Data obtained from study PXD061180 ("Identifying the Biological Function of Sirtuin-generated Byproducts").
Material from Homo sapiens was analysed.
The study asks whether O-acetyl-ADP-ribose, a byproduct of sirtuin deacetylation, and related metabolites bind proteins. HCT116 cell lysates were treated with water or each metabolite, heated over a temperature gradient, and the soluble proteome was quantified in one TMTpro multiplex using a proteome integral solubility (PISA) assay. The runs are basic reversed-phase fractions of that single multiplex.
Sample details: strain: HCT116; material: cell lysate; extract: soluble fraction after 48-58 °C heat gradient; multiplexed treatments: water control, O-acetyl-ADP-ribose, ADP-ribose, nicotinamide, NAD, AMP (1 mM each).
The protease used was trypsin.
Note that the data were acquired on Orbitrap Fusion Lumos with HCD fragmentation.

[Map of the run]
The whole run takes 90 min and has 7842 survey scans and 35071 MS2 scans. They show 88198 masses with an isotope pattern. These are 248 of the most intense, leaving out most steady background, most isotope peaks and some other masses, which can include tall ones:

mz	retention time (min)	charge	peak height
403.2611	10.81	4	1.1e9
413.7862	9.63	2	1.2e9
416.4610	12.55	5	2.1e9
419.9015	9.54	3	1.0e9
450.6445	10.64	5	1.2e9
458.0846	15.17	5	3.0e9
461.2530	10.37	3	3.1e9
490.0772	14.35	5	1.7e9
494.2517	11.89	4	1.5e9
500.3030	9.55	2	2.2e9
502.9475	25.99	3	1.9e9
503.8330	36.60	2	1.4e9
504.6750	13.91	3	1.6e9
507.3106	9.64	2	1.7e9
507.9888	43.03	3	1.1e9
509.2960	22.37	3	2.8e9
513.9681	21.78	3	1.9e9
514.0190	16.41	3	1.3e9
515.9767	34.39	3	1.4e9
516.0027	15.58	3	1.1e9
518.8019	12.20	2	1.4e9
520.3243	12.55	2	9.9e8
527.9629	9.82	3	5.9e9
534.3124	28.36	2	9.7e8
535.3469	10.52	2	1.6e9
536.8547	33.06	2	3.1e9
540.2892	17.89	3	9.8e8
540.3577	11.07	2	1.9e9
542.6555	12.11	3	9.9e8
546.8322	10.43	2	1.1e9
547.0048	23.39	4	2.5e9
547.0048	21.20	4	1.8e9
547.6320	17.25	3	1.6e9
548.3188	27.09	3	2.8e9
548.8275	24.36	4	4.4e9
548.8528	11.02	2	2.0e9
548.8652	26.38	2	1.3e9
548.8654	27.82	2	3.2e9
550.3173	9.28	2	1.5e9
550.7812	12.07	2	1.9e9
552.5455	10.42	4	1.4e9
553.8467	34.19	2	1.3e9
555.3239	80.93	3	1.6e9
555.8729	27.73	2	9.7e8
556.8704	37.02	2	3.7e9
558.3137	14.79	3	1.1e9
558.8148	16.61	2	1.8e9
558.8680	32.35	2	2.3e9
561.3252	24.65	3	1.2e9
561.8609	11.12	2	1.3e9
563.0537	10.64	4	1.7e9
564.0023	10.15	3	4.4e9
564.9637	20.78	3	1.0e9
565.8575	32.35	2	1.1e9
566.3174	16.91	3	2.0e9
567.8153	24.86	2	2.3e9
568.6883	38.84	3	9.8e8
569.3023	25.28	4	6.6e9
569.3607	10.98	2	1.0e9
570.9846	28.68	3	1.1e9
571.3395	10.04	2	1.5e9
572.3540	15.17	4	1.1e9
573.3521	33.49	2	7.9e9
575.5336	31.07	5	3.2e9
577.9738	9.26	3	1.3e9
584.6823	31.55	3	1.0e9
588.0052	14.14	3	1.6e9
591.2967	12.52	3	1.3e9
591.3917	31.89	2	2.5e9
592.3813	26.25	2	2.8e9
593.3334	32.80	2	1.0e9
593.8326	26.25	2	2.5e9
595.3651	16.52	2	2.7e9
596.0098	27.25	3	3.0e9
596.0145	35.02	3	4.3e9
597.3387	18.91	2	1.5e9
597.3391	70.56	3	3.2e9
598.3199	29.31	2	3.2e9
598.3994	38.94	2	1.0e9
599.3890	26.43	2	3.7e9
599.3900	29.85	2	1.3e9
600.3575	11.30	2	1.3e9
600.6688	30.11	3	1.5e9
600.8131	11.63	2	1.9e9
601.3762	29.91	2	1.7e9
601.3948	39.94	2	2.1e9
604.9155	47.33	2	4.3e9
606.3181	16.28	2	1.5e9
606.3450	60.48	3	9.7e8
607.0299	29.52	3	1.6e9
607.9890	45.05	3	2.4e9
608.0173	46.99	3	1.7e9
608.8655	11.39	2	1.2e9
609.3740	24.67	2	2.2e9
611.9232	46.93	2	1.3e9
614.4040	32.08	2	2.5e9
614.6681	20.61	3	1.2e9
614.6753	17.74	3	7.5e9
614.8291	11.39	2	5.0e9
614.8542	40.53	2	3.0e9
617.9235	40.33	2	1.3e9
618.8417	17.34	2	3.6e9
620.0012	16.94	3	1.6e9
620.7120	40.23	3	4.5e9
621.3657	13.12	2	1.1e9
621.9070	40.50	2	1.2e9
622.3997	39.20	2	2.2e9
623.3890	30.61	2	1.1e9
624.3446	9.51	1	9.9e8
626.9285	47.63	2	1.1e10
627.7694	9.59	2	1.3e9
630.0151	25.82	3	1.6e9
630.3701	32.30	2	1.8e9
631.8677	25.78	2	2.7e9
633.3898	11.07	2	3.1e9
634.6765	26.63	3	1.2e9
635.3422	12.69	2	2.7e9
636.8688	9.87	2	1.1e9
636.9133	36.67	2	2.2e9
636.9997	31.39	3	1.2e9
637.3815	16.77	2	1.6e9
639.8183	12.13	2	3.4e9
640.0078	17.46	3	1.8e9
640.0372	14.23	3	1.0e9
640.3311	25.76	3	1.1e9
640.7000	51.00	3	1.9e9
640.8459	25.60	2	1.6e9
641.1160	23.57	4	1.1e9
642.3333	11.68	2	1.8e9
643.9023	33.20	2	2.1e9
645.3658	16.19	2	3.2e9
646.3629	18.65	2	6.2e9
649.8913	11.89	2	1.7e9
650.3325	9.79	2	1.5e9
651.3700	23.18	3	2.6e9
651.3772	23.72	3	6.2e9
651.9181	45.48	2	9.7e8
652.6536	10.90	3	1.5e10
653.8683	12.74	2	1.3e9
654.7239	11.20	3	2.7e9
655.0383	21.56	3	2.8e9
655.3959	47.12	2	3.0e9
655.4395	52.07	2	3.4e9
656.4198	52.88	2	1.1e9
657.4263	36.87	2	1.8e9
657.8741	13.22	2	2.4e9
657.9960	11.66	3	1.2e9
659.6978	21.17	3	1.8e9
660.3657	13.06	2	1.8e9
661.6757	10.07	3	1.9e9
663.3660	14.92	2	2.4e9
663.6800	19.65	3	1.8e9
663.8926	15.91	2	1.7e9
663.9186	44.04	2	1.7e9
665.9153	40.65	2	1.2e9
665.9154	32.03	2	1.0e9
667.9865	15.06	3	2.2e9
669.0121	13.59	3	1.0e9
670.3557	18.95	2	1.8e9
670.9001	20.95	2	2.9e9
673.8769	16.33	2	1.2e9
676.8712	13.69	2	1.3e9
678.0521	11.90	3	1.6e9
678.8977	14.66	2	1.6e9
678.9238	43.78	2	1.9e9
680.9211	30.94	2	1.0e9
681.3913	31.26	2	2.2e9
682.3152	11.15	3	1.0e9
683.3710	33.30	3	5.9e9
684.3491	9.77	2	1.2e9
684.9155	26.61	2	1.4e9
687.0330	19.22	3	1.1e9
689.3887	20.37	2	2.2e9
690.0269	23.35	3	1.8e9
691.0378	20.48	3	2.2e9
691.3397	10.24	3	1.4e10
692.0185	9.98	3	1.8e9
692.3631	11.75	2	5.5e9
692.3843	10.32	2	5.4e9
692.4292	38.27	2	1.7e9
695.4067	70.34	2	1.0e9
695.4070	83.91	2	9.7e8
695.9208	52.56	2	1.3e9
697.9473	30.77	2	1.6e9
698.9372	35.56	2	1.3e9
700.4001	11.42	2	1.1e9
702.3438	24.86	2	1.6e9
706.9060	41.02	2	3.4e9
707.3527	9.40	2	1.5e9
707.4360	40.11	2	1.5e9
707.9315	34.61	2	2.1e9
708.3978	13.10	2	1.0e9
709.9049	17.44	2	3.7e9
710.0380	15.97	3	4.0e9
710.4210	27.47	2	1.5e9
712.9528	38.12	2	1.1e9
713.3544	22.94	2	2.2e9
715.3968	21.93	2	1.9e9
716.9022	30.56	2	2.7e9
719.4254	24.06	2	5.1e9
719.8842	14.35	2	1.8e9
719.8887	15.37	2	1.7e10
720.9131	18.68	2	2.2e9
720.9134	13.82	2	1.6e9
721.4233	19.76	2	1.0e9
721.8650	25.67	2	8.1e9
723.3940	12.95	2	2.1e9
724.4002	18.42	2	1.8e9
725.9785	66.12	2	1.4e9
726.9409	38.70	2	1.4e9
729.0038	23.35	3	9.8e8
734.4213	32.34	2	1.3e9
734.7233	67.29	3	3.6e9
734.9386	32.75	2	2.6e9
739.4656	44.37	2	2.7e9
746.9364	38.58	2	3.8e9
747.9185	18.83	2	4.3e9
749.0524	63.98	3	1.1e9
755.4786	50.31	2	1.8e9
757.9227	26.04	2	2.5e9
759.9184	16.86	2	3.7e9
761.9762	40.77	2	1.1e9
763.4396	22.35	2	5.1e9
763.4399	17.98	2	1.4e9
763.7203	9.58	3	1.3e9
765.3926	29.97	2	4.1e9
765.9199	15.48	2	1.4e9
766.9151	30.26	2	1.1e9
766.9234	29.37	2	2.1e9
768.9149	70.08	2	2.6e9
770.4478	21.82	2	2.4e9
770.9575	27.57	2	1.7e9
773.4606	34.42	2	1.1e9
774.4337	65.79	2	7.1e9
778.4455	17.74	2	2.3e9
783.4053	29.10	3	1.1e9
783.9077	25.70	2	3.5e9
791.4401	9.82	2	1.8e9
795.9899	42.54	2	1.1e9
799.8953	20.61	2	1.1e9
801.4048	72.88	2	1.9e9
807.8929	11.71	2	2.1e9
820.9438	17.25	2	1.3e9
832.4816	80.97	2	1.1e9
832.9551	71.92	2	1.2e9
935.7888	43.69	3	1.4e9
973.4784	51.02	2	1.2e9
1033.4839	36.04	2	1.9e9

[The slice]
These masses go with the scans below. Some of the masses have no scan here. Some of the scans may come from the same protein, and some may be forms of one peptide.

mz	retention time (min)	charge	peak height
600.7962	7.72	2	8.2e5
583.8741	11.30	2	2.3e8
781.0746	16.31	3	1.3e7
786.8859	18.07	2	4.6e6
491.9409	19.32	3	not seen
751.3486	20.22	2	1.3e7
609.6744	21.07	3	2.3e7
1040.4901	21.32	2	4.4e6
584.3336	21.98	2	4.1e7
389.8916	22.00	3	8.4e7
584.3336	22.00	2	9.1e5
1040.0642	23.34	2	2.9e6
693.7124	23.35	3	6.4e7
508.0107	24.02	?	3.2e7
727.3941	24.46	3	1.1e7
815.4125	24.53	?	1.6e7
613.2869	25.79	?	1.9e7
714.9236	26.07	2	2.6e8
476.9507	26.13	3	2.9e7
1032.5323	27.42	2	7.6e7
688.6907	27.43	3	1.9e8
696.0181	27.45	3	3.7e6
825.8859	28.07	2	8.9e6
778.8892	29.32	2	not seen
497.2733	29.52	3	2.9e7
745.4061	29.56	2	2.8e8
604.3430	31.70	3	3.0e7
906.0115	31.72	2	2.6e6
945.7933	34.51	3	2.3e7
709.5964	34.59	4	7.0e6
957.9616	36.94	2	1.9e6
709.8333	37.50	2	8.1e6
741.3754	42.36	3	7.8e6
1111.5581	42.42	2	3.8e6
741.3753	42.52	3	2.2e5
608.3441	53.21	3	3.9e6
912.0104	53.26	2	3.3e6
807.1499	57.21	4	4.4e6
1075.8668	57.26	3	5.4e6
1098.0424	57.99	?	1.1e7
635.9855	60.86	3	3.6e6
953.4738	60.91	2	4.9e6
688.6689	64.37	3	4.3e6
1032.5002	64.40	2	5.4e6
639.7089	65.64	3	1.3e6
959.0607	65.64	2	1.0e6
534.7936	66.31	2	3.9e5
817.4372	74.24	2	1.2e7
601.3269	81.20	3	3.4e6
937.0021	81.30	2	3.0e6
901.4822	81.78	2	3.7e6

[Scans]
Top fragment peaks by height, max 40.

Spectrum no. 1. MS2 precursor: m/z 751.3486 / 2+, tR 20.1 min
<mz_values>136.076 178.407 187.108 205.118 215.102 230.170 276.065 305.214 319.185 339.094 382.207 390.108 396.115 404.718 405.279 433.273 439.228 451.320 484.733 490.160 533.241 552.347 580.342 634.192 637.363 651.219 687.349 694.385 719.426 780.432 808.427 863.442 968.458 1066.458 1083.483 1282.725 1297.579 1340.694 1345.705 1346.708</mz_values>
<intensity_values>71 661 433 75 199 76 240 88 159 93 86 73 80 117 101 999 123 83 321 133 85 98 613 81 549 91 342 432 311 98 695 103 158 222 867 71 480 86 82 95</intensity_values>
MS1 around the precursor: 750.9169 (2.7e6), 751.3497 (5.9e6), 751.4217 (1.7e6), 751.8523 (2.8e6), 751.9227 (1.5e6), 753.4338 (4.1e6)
Candidates:
1. (+304.21)-QFGGNC(+57.02)DVDVS | 99%
Protein: Tryptophan--tRNA ligase, cytoplasmic (WARS1, P23381)
Marked peaks:
  433.273 b1
  1083.483 b7
  808.427 b5
  580.342 b2
  637.363 b3
  1297.579 b9
  187.108 y2-H2O
  694.385 b4
  276.065 int(C(+57.02)D)
  1066.458 b7-NH3
  215.102 int(DV)
  968.458 b6
  490.160 int(C(+57.02)DVD)
  405.279 a1
  552.347 a2
  780.432 a5
  305.214 whole tag
  205.118 y2
  390.108 int(NC(+57.02)D)

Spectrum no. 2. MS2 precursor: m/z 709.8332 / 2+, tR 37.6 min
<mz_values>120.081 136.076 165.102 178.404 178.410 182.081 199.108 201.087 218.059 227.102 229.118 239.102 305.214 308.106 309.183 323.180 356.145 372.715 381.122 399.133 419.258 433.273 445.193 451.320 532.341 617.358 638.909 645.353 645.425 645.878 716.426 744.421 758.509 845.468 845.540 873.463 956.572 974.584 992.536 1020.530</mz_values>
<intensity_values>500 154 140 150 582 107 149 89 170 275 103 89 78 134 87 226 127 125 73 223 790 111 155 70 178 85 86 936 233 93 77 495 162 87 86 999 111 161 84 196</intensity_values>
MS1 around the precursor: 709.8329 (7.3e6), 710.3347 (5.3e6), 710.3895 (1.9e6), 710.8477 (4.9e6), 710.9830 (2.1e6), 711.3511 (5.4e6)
Candidates:
1. (+304.21)-NPEVEFC(+57.02)GY | 99%
Protein: DNA-directed RNA polymerases I and III subunit RPAC2 (POLR1D, P0DPB6)
Marked peaks:
  873.463 b5
  645.353 b3
  419.258 b1
  120.081 imm F
  744.421 b4
  227.102 int(PE)
  399.133 y3
  1020.530 b6
  218.059 int(C(+57.02)G)
  136.076 imm Y
  199.108 int(PE-CO)
  308.106 int(FC(+57.02))
  182.081 y1
  229.118 int(EV)
  239.102 y2
  845.468 a5
  617.358 a3
  992.536 a6
  305.214 whole tag
  716.426 a4
  381.122 y3-H2O

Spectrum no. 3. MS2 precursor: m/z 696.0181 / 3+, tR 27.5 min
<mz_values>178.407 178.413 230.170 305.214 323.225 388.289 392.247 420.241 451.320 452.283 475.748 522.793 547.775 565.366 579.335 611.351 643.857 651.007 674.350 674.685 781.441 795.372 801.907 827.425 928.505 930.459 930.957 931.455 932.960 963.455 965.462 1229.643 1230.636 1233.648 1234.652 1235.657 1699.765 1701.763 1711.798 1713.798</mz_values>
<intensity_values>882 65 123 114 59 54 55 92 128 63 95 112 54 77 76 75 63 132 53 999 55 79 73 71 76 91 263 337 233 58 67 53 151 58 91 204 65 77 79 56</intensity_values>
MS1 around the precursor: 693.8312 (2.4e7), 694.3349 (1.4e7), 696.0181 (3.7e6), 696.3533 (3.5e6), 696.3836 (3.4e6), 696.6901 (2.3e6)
Candidates:
1. (+304.21)-DM(+15.99)NQVLDAYENK(+304.21) with a sodium ion in place of a proton (+21.982 Da); the site is not settled | 40%
2. anything else | 60%
Protein: Tryptophan--tRNA ligase, cytoplasmic (WARS1, P23381), if the peptide is right
Marked peaks:
  674.685 precursor-CH4SO+++
  451.320 y1
  305.214 whole tag
  420.241 b1
  565.366 y2
  928.505 y5
  392.247 a1

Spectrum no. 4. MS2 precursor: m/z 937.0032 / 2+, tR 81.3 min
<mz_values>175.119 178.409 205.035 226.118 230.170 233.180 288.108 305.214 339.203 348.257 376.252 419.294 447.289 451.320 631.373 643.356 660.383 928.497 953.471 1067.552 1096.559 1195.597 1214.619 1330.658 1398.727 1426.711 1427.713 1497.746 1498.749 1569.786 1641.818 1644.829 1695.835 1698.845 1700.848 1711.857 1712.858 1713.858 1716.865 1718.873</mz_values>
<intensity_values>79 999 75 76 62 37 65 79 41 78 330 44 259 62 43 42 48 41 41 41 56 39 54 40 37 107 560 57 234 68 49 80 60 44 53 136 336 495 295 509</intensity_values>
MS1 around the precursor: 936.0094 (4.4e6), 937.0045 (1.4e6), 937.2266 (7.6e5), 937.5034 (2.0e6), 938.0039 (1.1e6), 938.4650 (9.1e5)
Candidates:
1. (+304.21)-AAPSFSNSFPQIFR | 80%
2. anything else | 20%
Protein: Tryptophan--tRNA ligase, cytoplasmic (WARS1, P23381), if the peptide is right
Marked peaks:
  376.252 b1
  447.289 b2
  1426.711 y12
  305.214 whole tag
  175.119 y1
  348.257 a1
  1497.746 y13
  660.383 y5
  419.294 a2
  631.373 b4
  643.356 y5-NH3
  1195.597 b9-H2O

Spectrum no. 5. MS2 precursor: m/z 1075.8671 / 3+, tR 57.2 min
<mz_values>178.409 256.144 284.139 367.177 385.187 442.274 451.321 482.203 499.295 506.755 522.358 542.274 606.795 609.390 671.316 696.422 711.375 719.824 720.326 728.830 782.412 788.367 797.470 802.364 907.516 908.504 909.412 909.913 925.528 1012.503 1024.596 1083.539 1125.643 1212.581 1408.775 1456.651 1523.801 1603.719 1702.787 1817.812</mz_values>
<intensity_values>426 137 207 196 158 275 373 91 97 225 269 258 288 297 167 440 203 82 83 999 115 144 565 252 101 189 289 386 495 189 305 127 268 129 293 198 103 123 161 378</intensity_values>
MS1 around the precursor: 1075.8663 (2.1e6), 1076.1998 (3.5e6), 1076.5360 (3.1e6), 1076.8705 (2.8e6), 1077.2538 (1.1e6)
Candidates:
1. (+304.21)-HGPDATEAEEDFVDPWTVQTSSAK(+304.21) | 99%
Protein: Tryptophan--tRNA ligase, cytoplasmic (WARS1, P23381)
Marked peaks:
  728.830 b11++
  797.470 y5
  925.528 y6
  696.422 y4
  909.913 b14++ isotope
  1817.812 b14
  451.321 y1
  1024.596 y7
  609.390 y3
  1408.775 y10
  909.412 b14++
  606.795 b9++
  442.274 b1
  522.358 y2
  1125.643 y8
  542.274 b8++
  802.364 b12++
  506.755 b7++
  284.139 int(PW)
  711.375 b4
  1456.651 b11
  367.177 int(PWT-H2O)
  1012.503 b7
  908.504 y6-NH3
  671.316 b10++
  1702.787 b13
  385.187 int(PWT)
  256.144 int(PW-CO)
  1212.581 b9
  1083.539 b8
  1603.719 b12
  782.412 b5
  1523.801 y11
  907.516 y6-H2O
  499.295 b2
  720.326 b11-H2O++ isotope
  719.824 b11-H2O++

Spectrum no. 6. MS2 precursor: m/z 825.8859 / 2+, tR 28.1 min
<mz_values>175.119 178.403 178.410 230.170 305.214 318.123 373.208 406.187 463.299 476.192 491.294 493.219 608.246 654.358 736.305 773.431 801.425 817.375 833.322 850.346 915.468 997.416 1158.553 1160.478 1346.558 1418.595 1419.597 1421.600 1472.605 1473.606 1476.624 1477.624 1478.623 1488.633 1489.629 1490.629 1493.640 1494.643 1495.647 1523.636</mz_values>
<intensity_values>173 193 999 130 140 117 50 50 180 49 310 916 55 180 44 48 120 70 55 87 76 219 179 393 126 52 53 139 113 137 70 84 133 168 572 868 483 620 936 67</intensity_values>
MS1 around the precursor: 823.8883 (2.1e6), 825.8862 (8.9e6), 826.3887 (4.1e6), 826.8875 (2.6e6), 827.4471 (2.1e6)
Candidates:
1. (+304.21)-WYFNQDSAC(+57.02)R | 99%
Protein: HAUS augmin-like complex subunit 8 (HAUS8, Q9BT25)
Marked peaks:
  493.219 y4
  1160.478 y9
  491.294 b1
  997.416 y8
  654.358 b2
  463.299 a1
  1158.553 b6
  175.119 y1
  305.214 whole tag
  801.425 b3
  318.123 y2-NH3
  850.346 y7
  915.468 b4
  817.375 precursor-NH3++
  833.322 y7-NH3
  608.246 y5
  406.187 y3
  476.192 y4-NH3
  773.431 a3
  736.305 y6

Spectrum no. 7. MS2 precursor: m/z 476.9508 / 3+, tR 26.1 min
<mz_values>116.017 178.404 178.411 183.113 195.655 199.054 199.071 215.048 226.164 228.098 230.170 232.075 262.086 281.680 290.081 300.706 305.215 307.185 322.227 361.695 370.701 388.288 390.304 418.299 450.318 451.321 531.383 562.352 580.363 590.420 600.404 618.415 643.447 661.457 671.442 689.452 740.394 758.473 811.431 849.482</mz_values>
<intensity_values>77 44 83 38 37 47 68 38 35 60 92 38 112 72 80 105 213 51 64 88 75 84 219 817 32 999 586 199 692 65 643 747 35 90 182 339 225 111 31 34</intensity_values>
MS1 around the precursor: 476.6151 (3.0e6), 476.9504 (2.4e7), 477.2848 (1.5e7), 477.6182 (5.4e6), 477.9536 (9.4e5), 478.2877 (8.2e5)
Candidates:
1. (+304.21)-ILSAC(+57.02)EK(+304.21) | 99%
Protein: Coatomer subunit alpha (COPA, P53621)
Marked peaks:
  451.321 y1
  418.299 b1
  618.415 b3
  580.363 y2
  600.404 b3-H2O
  531.383 b2
  689.452 b4
  740.394 y3
  390.304 a1
  305.215 whole tag
  562.352 y2-H2O
  671.442 b4-H2O
  262.086 int(C(+57.02)E-CO)
  661.457 a4
  361.695 y3-H2O++
  290.081 int(C(+57.02)E)
  370.701 y3++
  281.680 y2-H2O++
  590.420 a3
  232.075 int(AC(+57.02))
  226.164 y1++
  849.482 b5
  811.431 y4

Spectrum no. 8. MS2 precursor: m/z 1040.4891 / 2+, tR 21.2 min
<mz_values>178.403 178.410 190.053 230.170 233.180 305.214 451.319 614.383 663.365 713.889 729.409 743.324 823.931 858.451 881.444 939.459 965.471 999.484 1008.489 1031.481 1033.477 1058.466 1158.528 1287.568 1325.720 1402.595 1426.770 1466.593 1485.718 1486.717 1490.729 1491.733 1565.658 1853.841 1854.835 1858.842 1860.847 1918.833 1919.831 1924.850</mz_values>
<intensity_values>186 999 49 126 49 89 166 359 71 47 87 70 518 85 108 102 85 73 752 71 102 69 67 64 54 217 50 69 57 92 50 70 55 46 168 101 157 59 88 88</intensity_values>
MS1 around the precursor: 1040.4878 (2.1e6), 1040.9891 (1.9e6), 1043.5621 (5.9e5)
Candidates:
1. (+304.21)-VEWTSDTVDNEHMGR | 60%
2. anything else | 40%
Protein: E3 ubiquitin-protein ligase PPP1R11 (PPP1R11, O60927), if the peptide is right
Marked peaks:
  305.214 whole tag
  1031.481 precursor-H2O++
  743.324 y6
  1058.466 y9

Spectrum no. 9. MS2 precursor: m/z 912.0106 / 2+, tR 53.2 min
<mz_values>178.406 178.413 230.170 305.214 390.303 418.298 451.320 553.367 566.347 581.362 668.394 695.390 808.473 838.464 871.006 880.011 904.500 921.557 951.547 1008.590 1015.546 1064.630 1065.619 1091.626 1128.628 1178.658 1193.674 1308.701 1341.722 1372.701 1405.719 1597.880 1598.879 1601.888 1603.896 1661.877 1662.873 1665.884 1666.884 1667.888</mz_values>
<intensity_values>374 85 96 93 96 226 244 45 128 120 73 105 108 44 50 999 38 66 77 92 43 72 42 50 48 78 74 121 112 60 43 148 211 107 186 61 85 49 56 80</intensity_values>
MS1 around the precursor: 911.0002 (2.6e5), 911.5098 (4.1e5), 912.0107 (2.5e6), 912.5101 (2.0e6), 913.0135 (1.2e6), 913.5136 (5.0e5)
Candidates:
1. (+304.21)-LYSM(+15.99)SLLEDK(+304.21) | 99%
Protein: Retinoid-inducible serine carboxypeptidase (SCPEP1, Q9HB40)
Marked peaks:
  880.011 precursor-CH4SO++
  451.320 y1
  418.298 b1
  566.347 y2
  1308.701 b9-CH4SO
  581.362 b2
  1341.722 y9-CH4SO
  808.473 y4
  695.390 y3
  390.303 a1
  305.214 whole tag
  1008.590 y6
  1178.658 y8-CH4SO
  951.547 b6-CH4SO
  1193.674 b8-CH4SO
  668.394 b3
  1064.630 b7-CH4SO
  921.557 y5
  1372.701 b9
  1091.626 y7-CH4SO
  1128.628 b7
  553.367 a2
  838.464 b5-CH4SO
  1015.546 b6
  1405.719 y9

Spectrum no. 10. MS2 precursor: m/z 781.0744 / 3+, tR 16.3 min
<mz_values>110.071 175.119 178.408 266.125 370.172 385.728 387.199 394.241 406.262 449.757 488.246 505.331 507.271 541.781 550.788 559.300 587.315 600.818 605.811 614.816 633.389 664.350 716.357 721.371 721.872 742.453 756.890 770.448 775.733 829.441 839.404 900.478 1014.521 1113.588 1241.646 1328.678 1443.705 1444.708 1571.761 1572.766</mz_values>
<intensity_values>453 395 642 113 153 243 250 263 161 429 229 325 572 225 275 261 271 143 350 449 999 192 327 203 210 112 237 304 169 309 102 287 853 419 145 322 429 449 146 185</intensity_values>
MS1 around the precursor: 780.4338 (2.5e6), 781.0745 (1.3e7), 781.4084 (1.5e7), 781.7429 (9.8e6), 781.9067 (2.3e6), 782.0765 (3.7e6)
Candidates:
1. (+304.21)-TVQHQDSQVNALEVTPDR | 99%
Protein: Target of rapamycin complex subunit LST8 (MLST8, Q9BVC4)
Marked peaks:
  633.389 b3
  1014.521 y9
  507.271 b6++
  110.071 imm H
  614.816 b8++
  1444.708 y13 isotope
  449.757 b5++
  1443.705 y13
  1113.588 y10
  175.119 y1
  605.811 b8-H2O++
  716.357 y6
  505.331 b2
  1328.678 y12
  829.441 y7
  770.448 b4
  900.478 y8
  550.788 b7++
  587.315 y5
  387.199 y3
  385.728 b4++
  756.890 b11++
  488.246 y4
  541.781 b7-H2O++
  721.872 b10++ isotope
  721.371 b10++
  664.350 b9++
  1572.766 y14 isotope
  406.262 b1
  370.172 y3-NH3
  1571.761 y14
  1241.646 y11
  266.125 int(QH)
  742.453 a4

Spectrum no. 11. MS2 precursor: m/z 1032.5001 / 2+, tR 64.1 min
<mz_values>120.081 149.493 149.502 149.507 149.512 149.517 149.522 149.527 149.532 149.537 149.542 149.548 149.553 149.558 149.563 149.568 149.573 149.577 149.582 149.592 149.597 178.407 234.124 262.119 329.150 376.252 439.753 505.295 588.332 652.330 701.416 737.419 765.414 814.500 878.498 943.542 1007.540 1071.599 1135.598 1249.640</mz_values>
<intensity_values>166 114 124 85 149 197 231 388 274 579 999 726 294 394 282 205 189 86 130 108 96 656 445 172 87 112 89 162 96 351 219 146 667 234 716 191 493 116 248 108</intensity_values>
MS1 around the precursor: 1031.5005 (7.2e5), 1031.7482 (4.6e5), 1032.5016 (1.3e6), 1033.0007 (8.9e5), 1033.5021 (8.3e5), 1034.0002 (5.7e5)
Candidates:
1. (+304.21)-AEM(+15.99)IIEQNTDGVNFY | 99%
Protein: Retinoid-inducible serine carboxypeptidase (SCPEP1, Q9HB40)
Marked peaks:
  878.498 b5
  765.414 b4
  1007.540 b6
  652.330 b3
  1135.598 b7
  814.500 b5-CH4SO
  701.416 b4-CH4SO
  943.542 b6-CH4SO
  120.081 imm F
  505.295 b2
  737.419 a4
  1071.599 b7-CH4SO
  376.252 b1
  1249.640 b8
  588.332 b3-CH4SO
  329.150 y2

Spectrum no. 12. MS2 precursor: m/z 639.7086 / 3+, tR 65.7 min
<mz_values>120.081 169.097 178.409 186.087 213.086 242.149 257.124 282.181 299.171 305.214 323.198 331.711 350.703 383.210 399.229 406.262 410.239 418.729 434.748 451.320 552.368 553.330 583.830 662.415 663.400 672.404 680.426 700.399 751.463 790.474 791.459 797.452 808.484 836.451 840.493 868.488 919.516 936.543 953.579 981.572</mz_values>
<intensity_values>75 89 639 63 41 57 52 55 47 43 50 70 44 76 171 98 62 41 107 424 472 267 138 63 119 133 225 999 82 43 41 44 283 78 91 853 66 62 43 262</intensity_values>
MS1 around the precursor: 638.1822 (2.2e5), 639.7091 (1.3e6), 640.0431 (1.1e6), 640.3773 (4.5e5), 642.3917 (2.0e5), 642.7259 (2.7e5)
Candidates:
1. (+304.21)-TFFPALQGAQTK(+304.21) | 99%
Protein: Tryptophan--tRNA ligase, cytoplasmic (WARS1, P23381)
Marked peaks:
  700.399 b3
  868.488 b5
  552.368 y2
  451.320 y1
  808.484 y5
  553.330 b2
  981.572 b6
  680.426 y3
  672.404 a3
  663.400 y3-NH3
  406.262 b1
  840.493 a5
  169.097 int(PA)
  751.463 y4
  120.081 imm F
  331.711 y3-H2O++
  919.516 y6-NH3
  662.415 y3-H2O
  186.087 int(QG)
  410.239 int(PALQ)
  936.543 y6
  242.149 int(LQ)
  282.181 int(PAL)
  257.124 int(QGA)
  299.171 int(LQG)
  797.452 b4
  953.579 a6
  790.474 y5-H2O
  305.214 whole tag
  791.459 y5-NH3

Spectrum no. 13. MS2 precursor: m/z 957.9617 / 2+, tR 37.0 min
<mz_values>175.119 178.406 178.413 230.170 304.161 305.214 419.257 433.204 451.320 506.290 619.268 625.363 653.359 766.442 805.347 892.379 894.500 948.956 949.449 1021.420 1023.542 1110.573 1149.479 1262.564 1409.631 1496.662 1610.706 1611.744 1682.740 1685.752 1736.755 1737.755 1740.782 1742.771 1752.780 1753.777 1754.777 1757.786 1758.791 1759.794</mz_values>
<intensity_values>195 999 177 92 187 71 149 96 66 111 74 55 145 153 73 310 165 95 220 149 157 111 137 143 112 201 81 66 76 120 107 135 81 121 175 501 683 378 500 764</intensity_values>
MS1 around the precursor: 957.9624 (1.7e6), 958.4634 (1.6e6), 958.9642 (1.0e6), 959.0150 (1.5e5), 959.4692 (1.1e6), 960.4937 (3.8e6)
Candidates:
1. (+304.21)-NSFLQESWGEEER | 99%
Protein: Galectin-8 (LGALS8, O00214)
Marked peaks:
  892.379 y7
  949.449 precursor-NH3++
  1496.662 y12
  175.119 y1
  304.161 y2
  894.500 b5
  1023.542 b6
  766.442 b4
  419.257 b1
  1021.420 y8
  653.359 b3
  1262.564 y10
  1149.479 y9
  1409.631 y11
  1110.573 b7
  506.290 b2
  433.204 y3
  948.956 precursor-H2O++
  619.268 y5
  805.347 y6
  305.214 whole tag
  625.363 a3

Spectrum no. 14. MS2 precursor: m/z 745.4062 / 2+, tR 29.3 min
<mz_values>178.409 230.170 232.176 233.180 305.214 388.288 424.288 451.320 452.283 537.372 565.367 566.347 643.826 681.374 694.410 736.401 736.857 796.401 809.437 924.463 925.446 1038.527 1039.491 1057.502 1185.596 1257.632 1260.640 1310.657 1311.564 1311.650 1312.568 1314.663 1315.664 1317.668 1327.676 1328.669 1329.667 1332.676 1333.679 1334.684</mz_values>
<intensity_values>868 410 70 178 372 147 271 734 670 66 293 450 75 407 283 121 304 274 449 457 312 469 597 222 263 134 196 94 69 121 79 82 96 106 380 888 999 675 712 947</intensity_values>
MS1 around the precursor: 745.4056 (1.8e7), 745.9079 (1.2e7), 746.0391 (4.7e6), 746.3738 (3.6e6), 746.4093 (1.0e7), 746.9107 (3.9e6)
Candidates:
1. (+304.21)-FLEDDDK(+304.21) | 99%
Protein: Tryptophan--tRNA ligase, cytoplasmic (WARS1, P23381) (or a close relative)
Marked peaks:
  451.320 y1
  452.283 b1
  1039.491 b6
  1038.527 y6
  924.463 b5
  566.347 y2
  809.437 b4
  681.374 y3
  305.214 whole tag
  925.446 y5
  565.367 b2
  694.410 b3
  796.401 y4
  424.288 a1
  736.401 precursor-H2O++
  537.372 a2

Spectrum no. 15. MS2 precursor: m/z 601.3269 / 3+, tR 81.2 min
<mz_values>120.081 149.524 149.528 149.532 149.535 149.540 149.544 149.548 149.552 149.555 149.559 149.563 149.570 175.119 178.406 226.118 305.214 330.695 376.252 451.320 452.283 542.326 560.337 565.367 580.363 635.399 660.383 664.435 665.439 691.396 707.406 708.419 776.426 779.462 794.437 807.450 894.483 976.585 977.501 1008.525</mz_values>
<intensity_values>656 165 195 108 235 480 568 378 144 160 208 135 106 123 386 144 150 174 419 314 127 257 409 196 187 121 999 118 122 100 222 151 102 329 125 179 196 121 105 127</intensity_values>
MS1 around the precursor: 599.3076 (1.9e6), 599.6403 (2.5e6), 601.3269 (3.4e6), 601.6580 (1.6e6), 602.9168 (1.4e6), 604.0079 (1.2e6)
Candidates:
1. (+304.21)-APSFSNSFPQIFR | 90%
Protein: Tryptophan--tRNA ligase, cytoplasmic (WARS1, P23381)
Marked peaks:
  660.383 y5
  120.081 imm F
  376.252 b1
  560.337 b3
  542.326 b3-H2O
  707.406 b4
  894.483 y7
  807.450 y6
  330.695 y5++
  305.214 whole tag
  226.118 int(PQ)
  1008.525 y8
  794.437 b5
  175.119 y1
  977.501 b7-H2O
  776.426 b5-H2O

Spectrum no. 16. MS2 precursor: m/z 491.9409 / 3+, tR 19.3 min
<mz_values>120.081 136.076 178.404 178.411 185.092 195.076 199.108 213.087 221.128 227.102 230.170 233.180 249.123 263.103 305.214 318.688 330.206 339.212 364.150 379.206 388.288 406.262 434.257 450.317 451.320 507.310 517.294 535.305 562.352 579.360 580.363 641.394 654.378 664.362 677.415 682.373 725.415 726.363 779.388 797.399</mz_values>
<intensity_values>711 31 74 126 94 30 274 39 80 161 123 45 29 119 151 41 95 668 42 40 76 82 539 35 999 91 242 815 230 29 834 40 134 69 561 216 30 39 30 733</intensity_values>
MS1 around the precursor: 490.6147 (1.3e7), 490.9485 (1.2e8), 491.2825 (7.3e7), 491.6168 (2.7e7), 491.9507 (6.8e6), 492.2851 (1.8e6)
Candidates:
1. (+304.21)-ETFDPEK(+304.21) | 99%
Protein: Coatomer subunit alpha (COPA, P53621)
Marked peaks:
  451.320 y1
  580.363 y2
  535.305 b2
  797.399 b4
  120.081 imm F
  339.212 y3++
  677.415 y3
  434.257 b1
  199.108 int(PE-CO)
  517.294 b2-H2O
  562.352 y2-H2O
  682.373 b3
  227.102 int(PE)
  305.214 whole tag
  654.378 a3
  263.103 int(FD)
  330.206 y3-H2O++
  185.092 int(DP-CO)
  507.310 a2
  406.262 a1
  221.128 int(TF-CO)
  664.362 b3-H2O
  364.150 int(TFD)
  213.087 int(DP)
  779.388 b4-H2O
  249.123 int(TF)

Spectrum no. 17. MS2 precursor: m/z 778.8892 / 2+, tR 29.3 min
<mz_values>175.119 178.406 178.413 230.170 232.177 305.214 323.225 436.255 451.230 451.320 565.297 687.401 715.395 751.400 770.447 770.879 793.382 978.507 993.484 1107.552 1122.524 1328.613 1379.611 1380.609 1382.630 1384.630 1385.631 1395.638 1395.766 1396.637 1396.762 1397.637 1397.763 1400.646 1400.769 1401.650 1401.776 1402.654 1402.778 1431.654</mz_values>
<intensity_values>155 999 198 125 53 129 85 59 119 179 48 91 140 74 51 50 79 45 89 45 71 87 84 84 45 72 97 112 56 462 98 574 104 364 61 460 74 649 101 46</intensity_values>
Candidates:
1. (+304.21)-MENNLAEFER | 90%
Protein: HAUS augmin-like complex subunit 8 (HAUS8, Q9BT25)
Marked peaks:
  175.119 y1
  305.214 whole tag
  451.230 y3
  793.382 b4
  436.255 b1
  565.297 b2

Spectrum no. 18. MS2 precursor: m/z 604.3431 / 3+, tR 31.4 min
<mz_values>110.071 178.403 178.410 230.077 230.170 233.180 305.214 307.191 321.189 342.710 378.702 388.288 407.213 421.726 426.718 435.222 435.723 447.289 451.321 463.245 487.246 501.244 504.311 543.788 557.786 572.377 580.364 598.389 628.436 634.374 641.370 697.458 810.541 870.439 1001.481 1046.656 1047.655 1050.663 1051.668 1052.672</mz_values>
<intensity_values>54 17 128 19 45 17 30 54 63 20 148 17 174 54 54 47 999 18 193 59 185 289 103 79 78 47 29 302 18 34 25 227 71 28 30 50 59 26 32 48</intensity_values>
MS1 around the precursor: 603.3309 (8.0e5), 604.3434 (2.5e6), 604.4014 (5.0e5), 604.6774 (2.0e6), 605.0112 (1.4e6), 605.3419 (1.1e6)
Candidates:
1. (+304.21)-AAGHDGGMIVFK(+304.21) | 99%
Protein: Coatomer subunit alpha (COPA, P53621)
Marked peaks:
  435.723 b7++
  598.389 y2
  501.244 b8++
  697.458 y3
  451.321 y1
  407.213 b6++
  378.702 b5++
  504.311 b3
  557.786 b9++
  810.541 y4
  321.189 b4++
  426.718 b7-H2O++
  110.071 imm H
  305.214 whole tag
  1001.481 b8
  870.439 b7
  641.370 b4
  230.077 int(DGG)
  447.289 b2

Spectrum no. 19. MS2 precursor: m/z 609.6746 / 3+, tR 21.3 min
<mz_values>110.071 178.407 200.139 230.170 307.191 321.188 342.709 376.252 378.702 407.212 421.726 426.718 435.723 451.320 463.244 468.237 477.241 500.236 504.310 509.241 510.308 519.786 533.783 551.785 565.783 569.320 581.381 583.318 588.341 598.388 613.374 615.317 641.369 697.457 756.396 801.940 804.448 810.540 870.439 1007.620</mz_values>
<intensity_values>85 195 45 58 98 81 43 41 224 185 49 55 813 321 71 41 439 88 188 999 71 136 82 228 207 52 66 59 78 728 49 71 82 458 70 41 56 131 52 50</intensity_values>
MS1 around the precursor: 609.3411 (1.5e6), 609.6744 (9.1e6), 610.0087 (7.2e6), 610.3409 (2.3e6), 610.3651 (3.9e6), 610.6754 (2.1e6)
Relative to scan 18, this peptide measures about 15.99 Da heavier. Shared peaks include scan 18's b5++, b6++, b7, b7++, y1, y2, y3 and y4. Shifted by that mass, divided by the ion's charge: scan 18's b8++ to 509.241, b9++ to 565.783.
Candidates:
1. (+304.21)-AAGHDGGM(+15.99)IVFK(+304.21) | 99%
Protein: Coatomer subunit alpha (COPA, P53621)
Marked peaks:
  509.241 b8++
  435.723 b7++
  598.388 y2
  697.457 y3
  451.320 y1
  378.702 b5++
  565.783 b9++
  504.310 b3
  407.212 b6++
  810.540 y4
  500.236 b8-H2O++
  110.071 imm H
  641.369 b4
  321.188 b4++
  588.341 precursor-CH4SO+++
  615.317 b10++
  756.396 b5
  426.718 b7-H2O++
  870.439 b7
  1007.620 y7-CH4SO
  613.374 a4
  376.252 b1

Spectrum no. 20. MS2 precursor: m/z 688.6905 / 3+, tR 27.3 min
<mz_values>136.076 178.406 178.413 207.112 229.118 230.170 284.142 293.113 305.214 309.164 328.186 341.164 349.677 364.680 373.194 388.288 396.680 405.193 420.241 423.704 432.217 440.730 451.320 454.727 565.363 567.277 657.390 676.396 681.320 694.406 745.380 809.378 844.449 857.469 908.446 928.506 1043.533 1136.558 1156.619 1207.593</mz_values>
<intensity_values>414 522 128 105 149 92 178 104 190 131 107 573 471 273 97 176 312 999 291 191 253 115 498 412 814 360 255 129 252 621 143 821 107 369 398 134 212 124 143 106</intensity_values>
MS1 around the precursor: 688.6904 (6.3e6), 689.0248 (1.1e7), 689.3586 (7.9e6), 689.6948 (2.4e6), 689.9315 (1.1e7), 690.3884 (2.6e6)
Candidates:
1. (+304.21)-DM(+15.99)NQVLDAYENK(+304.21) | 99%
Protein: Tryptophan--tRNA ligase, cytoplasmic (WARS1, P23381)
Marked peaks:
  809.378 b4
  565.363 y2
  694.406 y3
  451.320 y1
  136.076 imm Y
  908.446 b5
  857.469 y4
  567.277 b2
  420.241 b1
  681.320 b3
  1043.533 y6
  305.214 whole tag
  229.118 int(LD)
  1156.619 y7
  745.380 b4-CH4SO
  928.506 y5
  676.396 y3-H2O
  1136.558 b7
  328.186 int(VLD)
  844.449 b5-CH4SO
  1207.593 b8
  293.113 int(YE)

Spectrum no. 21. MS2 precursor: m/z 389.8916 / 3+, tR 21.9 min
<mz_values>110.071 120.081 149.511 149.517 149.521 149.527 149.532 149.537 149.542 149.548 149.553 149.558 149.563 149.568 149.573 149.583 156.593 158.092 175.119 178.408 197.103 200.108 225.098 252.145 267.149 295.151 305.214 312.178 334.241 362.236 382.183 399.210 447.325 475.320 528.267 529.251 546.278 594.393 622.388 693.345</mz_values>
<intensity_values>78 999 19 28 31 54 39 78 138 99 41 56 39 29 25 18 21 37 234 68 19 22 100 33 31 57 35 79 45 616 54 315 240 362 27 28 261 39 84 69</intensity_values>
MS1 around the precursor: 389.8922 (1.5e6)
Candidates:
1. (+304.21)-GIFFSHR | 99%
Protein: Tryptophan--tRNA ligase, cytoplasmic (WARS1, P23381)
Marked peaks:
  120.081 imm F
  362.236 b1
  475.320 b2
  399.210 y3
  546.278 y4
  447.325 a2
  175.119 y1
  225.098 int(SH)
  622.388 b3
  312.178 y2
  110.071 imm H
  693.345 y5
  295.151 y2-NH3
  382.183 y3-NH3
  334.241 a1
  594.393 a3
  158.092 y1-NH3
  305.214 whole tag
  529.251 y4-NH3
  528.267 y4-H2O
  200.108 y3++
  156.593 y2++
  197.103 int(SH-CO)

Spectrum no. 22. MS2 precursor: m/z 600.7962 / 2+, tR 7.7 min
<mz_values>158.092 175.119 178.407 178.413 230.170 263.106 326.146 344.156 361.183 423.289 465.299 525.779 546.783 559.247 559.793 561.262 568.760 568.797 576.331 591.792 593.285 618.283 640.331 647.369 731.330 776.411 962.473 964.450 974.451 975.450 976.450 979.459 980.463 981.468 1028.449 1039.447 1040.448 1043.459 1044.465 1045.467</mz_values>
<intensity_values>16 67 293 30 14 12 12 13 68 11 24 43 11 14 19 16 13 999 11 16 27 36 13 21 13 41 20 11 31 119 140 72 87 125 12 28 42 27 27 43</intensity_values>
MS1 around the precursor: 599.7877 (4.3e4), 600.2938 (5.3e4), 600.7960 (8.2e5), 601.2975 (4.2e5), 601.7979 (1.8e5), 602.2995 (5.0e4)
Candidates:
1. (+304.21)-TSM(+15.99)AEGER | 90%
Protein: DNA-directed RNA polymerases I and III subunit RPAC2 (POLR1D, P0DPB6)
Marked peaks:
  568.797 precursor-CH4SO++
  361.183 y3
  175.119 y1
  776.411 b5-CH4SO
  465.299 a2
  647.369 b4-CH4SO
  962.473 b7-CH4SO
  591.792 precursor-H2O++
  158.092 y1-NH3
  561.262 y5
  640.331 b3
  731.330 y7-CH4SO
  344.156 y3-NH3
  576.331 b3-CH4SO

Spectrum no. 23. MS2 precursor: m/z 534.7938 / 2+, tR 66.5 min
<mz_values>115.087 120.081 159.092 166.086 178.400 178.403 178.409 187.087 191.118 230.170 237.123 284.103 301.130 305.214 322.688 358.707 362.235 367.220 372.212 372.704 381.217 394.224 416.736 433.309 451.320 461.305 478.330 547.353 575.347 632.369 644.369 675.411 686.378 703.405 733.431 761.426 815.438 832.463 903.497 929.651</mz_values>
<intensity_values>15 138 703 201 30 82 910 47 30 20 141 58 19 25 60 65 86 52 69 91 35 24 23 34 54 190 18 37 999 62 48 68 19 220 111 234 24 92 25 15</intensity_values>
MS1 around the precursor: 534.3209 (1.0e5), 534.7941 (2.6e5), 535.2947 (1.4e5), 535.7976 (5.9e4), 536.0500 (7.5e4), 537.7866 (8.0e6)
Candidates:
1. (+304.21)-GVNWAAF | 99%
Protein: Coatomer subunit alpha (COPA, P53621)
Marked peaks:
  575.347 b3
  159.092 imm W
  761.426 b4
  166.086 y1
  461.305 b2
  237.123 y2
  120.081 imm F
  733.431 a4
  832.463 b5
  362.235 b1
  547.353 a3
  433.309 a2
  305.214 whole tag
  903.497 b6
  815.438 b5-NH3
  301.130 int(NW)

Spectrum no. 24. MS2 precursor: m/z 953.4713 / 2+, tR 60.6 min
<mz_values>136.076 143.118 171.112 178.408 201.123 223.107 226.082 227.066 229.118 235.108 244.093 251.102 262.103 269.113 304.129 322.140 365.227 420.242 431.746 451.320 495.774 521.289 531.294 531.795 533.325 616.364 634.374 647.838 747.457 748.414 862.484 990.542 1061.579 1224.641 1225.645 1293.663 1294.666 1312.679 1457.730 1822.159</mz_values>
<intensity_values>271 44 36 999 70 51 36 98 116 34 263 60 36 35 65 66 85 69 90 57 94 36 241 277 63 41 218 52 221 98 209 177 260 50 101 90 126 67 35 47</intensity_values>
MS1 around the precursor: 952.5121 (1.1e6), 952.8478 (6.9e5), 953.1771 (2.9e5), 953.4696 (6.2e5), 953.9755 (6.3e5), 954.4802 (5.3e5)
Candidates:
1. (+304.21)-DLTLDQAYSYAVEN | 99%
Protein: Tryptophan--tRNA ligase, cytoplasmic (WARS1, P23381)
Marked peaks:
  136.076 imm Y
  244.093 y2-H2O
  1061.579 b7
  747.457 b4
  634.374 b3
  862.484 b5
  990.542 b6
  1294.666 b9-H2O isotope
  229.118 int(LD)
  1293.663 b9-H2O
  201.123 int(LD-CO)
  420.242 b1
  322.140 int(AYS)
  304.129 int(AYS-H2O)
  533.325 b2
  251.102 int(YS)
  223.107 int(YS-CO)
  1224.641 b8
  143.118 int(AV-CO)
  616.364 b3-H2O
  262.103 y2
  171.112 int(AV)
  235.108 int(AY)

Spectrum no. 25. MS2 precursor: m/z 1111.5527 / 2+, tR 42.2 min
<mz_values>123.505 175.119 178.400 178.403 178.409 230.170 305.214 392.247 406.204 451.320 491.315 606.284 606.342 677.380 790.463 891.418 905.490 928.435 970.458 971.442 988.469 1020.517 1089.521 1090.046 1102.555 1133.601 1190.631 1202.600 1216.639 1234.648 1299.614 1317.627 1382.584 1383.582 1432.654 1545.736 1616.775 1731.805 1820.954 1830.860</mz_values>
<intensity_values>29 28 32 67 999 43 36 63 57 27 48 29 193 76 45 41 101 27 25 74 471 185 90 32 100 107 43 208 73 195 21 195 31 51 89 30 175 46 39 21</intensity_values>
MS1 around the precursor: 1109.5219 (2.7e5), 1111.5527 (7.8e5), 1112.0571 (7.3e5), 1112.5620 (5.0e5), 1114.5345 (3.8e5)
Candidates:
1. (+304.21)-SVDALDDLTPPSTAESGSR | 90%
Protein: Lipolysis-stimulated lipoprotein receptor (LSR, Q86X29)
Marked peaks:
  988.469 y10
  1202.600 y12
  1317.627 y13
  1234.648 b9
  606.342 b3
  1020.517 b7
  1616.775 y16
  1133.601 b8
  905.490 b6
  1102.555 precursor-H2O++
  1089.521 y11
  1432.654 y14
  677.380 b4
  971.442 y10-NH3
  1216.639 b9-H2O
  392.247 b1
  406.204 y4
  491.315 b2
  1731.805 y17
  790.463 b5
  891.418 y9
  305.214 whole tag
  1545.736 y15
  606.284 y6
  175.119 y1
  970.458 y10-H2O
  1830.860 y18
  1299.614 y13-H2O

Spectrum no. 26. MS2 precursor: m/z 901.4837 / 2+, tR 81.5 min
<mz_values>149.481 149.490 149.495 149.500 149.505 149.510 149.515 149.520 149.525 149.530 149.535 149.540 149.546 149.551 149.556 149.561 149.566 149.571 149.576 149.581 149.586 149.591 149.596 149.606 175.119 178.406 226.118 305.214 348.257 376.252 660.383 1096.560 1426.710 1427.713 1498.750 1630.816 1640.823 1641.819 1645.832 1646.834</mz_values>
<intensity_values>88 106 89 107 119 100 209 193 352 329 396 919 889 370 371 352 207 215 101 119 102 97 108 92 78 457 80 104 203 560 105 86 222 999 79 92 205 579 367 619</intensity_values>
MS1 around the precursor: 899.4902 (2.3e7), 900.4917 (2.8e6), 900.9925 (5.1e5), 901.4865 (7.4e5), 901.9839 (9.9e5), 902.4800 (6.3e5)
The same neutral mass as scan 15, at another charge and at about the same time. The peaks in common include scan 15's b1, y1 and y5.
Candidates:
1. (+304.21)-APSFSNSFPQIFR | 55%
2. anything else | 45%
Protein: Tryptophan--tRNA ligase, cytoplasmic (WARS1, P23381), if the peptide is right
Marked peaks:
  376.252 b1
  1426.710 y12
  348.257 a1
  660.383 y5
  305.214 whole tag
  175.119 y1

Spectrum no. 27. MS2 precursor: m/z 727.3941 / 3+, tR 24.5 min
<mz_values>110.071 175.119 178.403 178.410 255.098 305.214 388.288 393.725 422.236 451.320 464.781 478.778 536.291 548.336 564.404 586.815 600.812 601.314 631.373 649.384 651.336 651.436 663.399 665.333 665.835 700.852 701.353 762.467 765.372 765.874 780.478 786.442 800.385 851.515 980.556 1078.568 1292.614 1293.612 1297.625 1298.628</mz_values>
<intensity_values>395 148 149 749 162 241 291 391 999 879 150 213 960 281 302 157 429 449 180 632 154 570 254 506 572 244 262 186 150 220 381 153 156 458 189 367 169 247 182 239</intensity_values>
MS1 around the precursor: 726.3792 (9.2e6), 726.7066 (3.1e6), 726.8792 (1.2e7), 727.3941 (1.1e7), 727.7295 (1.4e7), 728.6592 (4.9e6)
Candidates:
1. (+304.21)-TAATHGLDEEAESLK(+304.21) | 99%
Protein: Coatomer subunit alpha (COPA, P53621)
Marked peaks:
  422.236 b6++
  536.291 b8++
  451.320 y1
  649.384 b4
  665.835 b10++ isotope
  651.436 y3
  665.333 b10++
  851.515 y5
  601.314 b9++ isotope
  600.812 b9++
  110.071 imm H
  393.725 b5++
  780.478 y4
  564.404 y2
  548.336 b3
  701.353 b11++ isotope
  700.852 b11++
  305.214 whole tag
  765.874 b12++ isotope
  478.778 b7++
  980.556 y6
  762.467 y4-H2O
  631.373 b4-H2O
  786.442 b5
  765.372 b12++

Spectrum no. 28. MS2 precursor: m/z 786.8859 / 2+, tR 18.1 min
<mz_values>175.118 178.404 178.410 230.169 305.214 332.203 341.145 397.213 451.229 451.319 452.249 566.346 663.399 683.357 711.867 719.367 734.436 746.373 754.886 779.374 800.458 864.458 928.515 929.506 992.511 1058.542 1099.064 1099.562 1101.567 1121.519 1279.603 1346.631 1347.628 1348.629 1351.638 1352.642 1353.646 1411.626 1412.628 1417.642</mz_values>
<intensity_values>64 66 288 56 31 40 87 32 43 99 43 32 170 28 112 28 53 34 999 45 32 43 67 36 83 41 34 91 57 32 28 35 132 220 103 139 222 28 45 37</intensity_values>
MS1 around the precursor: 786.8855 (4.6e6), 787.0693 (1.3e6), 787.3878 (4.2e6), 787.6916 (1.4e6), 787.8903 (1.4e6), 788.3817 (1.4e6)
Relative to scan 17, the neutral mass is about 15.99 Da heavier. Recurring here: scan 17's y1 and y3. Shifted by that mass: that scan's b1 to 452.249.
Candidates:
1. (+304.21)-M(+15.99)ENNLAEFER | 90%
Protein: HAUS augmin-like complex subunit 8 (HAUS8, Q9BT25)
Marked peaks:
  754.886 precursor-CH4SO++
  175.118 y1
  452.249 b1
  451.229 y3
  1058.542 b7-CH4SO
  929.506 b6-CH4SO
  746.373 y6-H2O
  1121.519 y9
  305.214 whole tag

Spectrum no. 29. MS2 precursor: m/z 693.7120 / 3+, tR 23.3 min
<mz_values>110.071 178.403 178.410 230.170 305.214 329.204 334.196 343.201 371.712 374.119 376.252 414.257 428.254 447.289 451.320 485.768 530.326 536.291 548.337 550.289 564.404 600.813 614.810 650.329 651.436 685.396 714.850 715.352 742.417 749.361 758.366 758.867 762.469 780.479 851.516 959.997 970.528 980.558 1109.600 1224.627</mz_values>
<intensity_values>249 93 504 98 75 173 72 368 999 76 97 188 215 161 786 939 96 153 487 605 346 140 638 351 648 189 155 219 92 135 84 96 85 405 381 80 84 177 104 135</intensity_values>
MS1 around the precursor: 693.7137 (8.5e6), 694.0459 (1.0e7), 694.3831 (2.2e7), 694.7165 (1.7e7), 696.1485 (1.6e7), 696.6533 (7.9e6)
Compared with scan 27, this peptide measures about 101.05 Da lighter. Shared peaks include scan 27's y1, y2, y3, y4, y5 and y6. Moved by the same mass, divided by the ion's charge: that scan's b3 to 447.289 (b2 here), b4 to 548.337 (b3 here), b5 to 685.396 (b4 here), b5++ to 343.201 (b4++ here), b6++ to 371.712 (b5++ here).
Candidates:
1. (+304.21)-AATHGLDEEAESLK(+304.21) | 99%
Protein: Coatomer subunit alpha (COPA, P53621)
Marked peaks:
  371.712 b5++
  485.768 b7++
  451.320 y1
  651.436 y3
  614.810 b9++
  550.289 b8++
  548.337 b3
  780.479 y4
  851.516 y5
  343.201 b4++
  650.329 b10++
  564.404 y2
  110.071 imm H
  715.352 b11++ isotope
  428.254 b6++
  685.396 b4
  980.558 y6
  447.289 b2
  714.850 b11++
  749.361 b12-H2O++
  1224.627 y8
  1109.600 y7
  376.252 b1
  530.326 b3-H2O
  758.867 b12++ isotope
  742.417 b5
  762.469 y4-H2O
  970.528 b7
  758.366 b12++
  374.119 int(DEE)
  305.214 whole tag
  334.196 b4-H2O++

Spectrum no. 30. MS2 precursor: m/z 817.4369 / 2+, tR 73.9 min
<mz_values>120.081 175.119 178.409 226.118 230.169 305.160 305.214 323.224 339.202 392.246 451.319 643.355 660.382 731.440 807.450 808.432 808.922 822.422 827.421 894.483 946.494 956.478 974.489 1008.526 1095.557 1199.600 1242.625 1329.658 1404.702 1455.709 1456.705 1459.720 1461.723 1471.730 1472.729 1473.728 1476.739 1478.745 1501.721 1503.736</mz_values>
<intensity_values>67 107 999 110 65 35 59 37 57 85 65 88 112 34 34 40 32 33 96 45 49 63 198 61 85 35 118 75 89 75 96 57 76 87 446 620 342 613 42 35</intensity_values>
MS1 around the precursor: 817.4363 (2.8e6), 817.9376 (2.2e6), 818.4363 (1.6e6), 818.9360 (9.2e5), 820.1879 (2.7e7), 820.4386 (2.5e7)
Compared with scan 15, this peptide measures about 168.10 Da lighter. Shared peaks include scan 15's y1, y5, y6, y7 and y8. Moved by the same mass: that scan's b3 to 392.246 (b1 here).
Candidates:
1. (+304.21)-SFSNSFPQIFR | 99%
Protein: Tryptophan--tRNA ligase, cytoplasmic (WARS1, P23381)
Marked peaks:
  974.489 b6
  1242.625 y10
  660.382 y5
  175.119 y1
  827.421 b5
  643.355 y5-NH3
  1095.557 y9
  392.246 b1
  120.081 imm F
  956.478 b6-H2O
  1008.526 y8
  305.214 whole tag
  339.202 int(PQI)
  946.494 a6
  894.483 y7
  808.432 precursor-H2O++
  1199.600 b8
  305.160 y2-NH3
  807.450 y6
  808.922 precursor-NH3++

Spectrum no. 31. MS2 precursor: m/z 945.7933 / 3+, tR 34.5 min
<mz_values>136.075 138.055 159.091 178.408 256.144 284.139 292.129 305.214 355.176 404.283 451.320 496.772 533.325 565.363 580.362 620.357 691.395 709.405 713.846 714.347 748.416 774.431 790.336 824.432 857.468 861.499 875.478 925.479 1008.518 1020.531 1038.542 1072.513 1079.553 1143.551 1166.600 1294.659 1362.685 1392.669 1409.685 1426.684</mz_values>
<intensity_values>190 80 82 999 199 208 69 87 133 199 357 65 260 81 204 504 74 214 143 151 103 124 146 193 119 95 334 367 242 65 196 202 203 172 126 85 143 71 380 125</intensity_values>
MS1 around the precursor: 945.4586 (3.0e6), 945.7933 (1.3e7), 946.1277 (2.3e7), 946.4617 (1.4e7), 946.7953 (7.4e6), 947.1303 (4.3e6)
Candidates:
1. (+304.21)-VESPGTYQQDPWAM(+15.99)TDEEK(+304.21) | 99%
Protein: AH receptor-interacting protein (AIP, O00170)
Marked peaks:
  620.357 b3
  1409.685 b10
  925.479 y5
  451.320 y1
  875.478 b6
  533.325 b2
  1008.518 y6-CH4SO
  709.405 y3
  284.139 int(PW)
  580.362 y2
  1079.553 y7-CH4SO
  1072.513 y6
  256.144 int(PW-CO)
  404.283 b1
  1038.542 b7
  824.432 y4
  136.075 imm Y
  1143.551 y7
  714.347 y9++ isotope
  1362.685 y9-CH4SO
  713.846 y9++
  355.176 int(PWA)
  1166.600 b8
  1426.684 y9
  774.431 b5
  857.468 b6-H2O
  305.214 whole tag
  1294.659 b9
  159.091 imm W
  691.395 y3-H2O
  1392.669 b10-NH3
  292.129 int(YQ)
  1020.531 b7-H2O

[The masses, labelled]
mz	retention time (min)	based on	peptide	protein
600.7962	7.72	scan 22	(+304.21)-TSM(+15.99)AEGER	POLR1D
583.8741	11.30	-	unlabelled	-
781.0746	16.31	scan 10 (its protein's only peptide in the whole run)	(+304.21)-TVQHQDSQVNALEVTPDR	MLST8 (rests on one peptide)
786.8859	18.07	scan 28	(+304.21)-M(+15.99)ENNLAEFER	HAUS8
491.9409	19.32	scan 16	(+304.21)-ETFDPEK(+304.21)	COPA
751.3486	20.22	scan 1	(+304.21)-QFGGNC(+57.02)DVDVS	WARS1
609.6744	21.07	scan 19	(+304.21)-AAGHDGGM(+15.99)IVFK(+304.21)	COPA
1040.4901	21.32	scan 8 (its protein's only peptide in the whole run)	(+304.21)-VEWTSDTVDNEHMGR (uncertain)	PPP1R11, if the peptide is right (rests on one peptide)
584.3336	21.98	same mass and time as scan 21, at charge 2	(+304.21)-GIFFSHR	WARS1
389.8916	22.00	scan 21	(+304.21)-GIFFSHR	WARS1
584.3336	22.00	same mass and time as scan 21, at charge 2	(+304.21)-GIFFSHR	WARS1
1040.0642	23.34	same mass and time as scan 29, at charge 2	(+304.21)-AATHGLDEEAESLK(+304.21)	COPA
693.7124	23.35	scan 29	(+304.21)-AATHGLDEEAESLK(+304.21)	COPA
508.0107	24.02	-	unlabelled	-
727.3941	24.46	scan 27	(+304.21)-TAATHGLDEEAESLK(+304.21)	COPA
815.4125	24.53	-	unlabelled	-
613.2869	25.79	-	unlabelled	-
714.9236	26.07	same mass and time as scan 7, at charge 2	(+304.21)-ILSAC(+57.02)EK(+304.21)	COPA
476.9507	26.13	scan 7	(+304.21)-ILSAC(+57.02)EK(+304.21)	COPA
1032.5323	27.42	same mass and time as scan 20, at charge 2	(+304.21)-DM(+15.99)NQVLDAYENK(+304.21)	WARS1
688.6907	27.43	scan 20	(+304.21)-DM(+15.99)NQVLDAYENK(+304.21)	WARS1
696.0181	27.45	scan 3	(+304.21)-DM(+15.99)NQVLDAYENK(+304.21) + a sodium ion in place of a proton (+21.982 Da) (site open) (only a guess)	WARS1, if the peptide is right
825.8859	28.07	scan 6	(+304.21)-WYFNQDSAC(+57.02)R	HAUS8
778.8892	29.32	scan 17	(+304.21)-MENNLAEFER	HAUS8
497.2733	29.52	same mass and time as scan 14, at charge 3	(+304.21)-FLEDDDK(+304.21)	WARS1 (or a close relative)
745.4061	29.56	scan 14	(+304.21)-FLEDDDK(+304.21)	WARS1 (or a close relative)
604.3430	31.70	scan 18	(+304.21)-AAGHDGGMIVFK(+304.21)	COPA
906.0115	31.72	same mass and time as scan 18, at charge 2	(+304.21)-AAGHDGGMIVFK(+304.21)	COPA
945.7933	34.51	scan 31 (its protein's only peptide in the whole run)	(+304.21)-VESPGTYQQDPWAM(+15.99)TDEEK(+304.21)	AIP (rests on one peptide)
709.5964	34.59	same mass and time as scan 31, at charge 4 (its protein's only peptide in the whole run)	(+304.21)-VESPGTYQQDPWAM(+15.99)TDEEK(+304.21)	AIP (rests on one peptide)
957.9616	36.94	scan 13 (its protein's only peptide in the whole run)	(+304.21)-NSFLQESWGEEER	LGALS8 (rests on one peptide)
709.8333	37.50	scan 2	(+304.21)-NPEVEFC(+57.02)GY	POLR1D
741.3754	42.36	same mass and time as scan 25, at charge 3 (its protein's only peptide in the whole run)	(+304.21)-SVDALDDLTPPSTAESGSR	LSR (rests on one peptide)
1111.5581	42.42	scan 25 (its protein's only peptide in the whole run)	(+304.21)-SVDALDDLTPPSTAESGSR	LSR (rests on one peptide)
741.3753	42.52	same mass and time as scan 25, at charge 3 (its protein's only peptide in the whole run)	(+304.21)-SVDALDDLTPPSTAESGSR	LSR (rests on one peptide)
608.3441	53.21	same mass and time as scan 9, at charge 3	(+304.21)-LYSM(+15.99)SLLEDK(+304.21)	SCPEP1
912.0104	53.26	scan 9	(+304.21)-LYSM(+15.99)SLLEDK(+304.21)	SCPEP1
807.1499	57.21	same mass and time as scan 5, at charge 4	(+304.21)-HGPDATEAEEDFVDPWTVQTSSAK(+304.21)	WARS1
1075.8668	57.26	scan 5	(+304.21)-HGPDATEAEEDFVDPWTVQTSSAK(+304.21)	WARS1
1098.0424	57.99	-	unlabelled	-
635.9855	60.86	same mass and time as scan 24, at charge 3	(+304.21)-DLTLDQAYSYAVEN	WARS1
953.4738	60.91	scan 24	(+304.21)-DLTLDQAYSYAVEN	WARS1
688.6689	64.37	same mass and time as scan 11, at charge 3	(+304.21)-AEM(+15.99)IIEQNTDGVNFY	SCPEP1
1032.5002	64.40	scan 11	(+304.21)-AEM(+15.99)IIEQNTDGVNFY	SCPEP1
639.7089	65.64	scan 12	(+304.21)-TFFPALQGAQTK(+304.21)	WARS1
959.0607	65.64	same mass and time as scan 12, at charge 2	(+304.21)-TFFPALQGAQTK(+304.21)	WARS1
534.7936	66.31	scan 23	(+304.21)-GVNWAAF	COPA
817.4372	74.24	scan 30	(+304.21)-SFSNSFPQIFR	WARS1
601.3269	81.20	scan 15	(+304.21)-APSFSNSFPQIFR	WARS1
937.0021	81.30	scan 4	(+304.21)-AAPSFSNSFPQIFR (uncertain)	WARS1, if the peptide is right
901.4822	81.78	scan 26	(+304.21)-APSFSNSFPQIFR (uncertain)	WARS1, if the peptide is right

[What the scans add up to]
- Scans 1, 5, 12, 14, 15, 20, 21, 24 and 30: 9 peptides of Tryptophan--tRNA ligase, cytoplasmic (WARS1, P23381). These scans cover residues 73-96, 135-153, 205-218, 286-298, 338-349, 389-399 and 406-412 of its 471 residues. 1 of the peptides could also come from a close relative. Scans 3, 4 and 26 may belong here too.
- Scans 2 and 22: 2 peptides of DNA-directed RNA polymerases I and III subunit RPAC2 (POLR1D, P0DPB6). These scans cover residues 16-23 and 62-70 of its 133 residues.
- Scans 6, 17 and 28: 2 peptides of HAUS augmin-like complex subunit 8 (HAUS8, Q9BT25). These scans cover residues 163-172 and 346-355 of its 410 residues.
- Scans 7, 16, 18, 19, 23, 27 and 29: 6 peptides of Coatomer subunit alpha (COPA, P53621). These scans cover residues 207-213, 307-318, 761-782 and 1144-1150 of its 1224 residues.
- Scans 9 and 11: 2 peptides of Retinoid-inducible serine carboxypeptidase (SCPEP1, Q9HB40). These scans cover residues 216-225 and 256-270 of its 452 residues.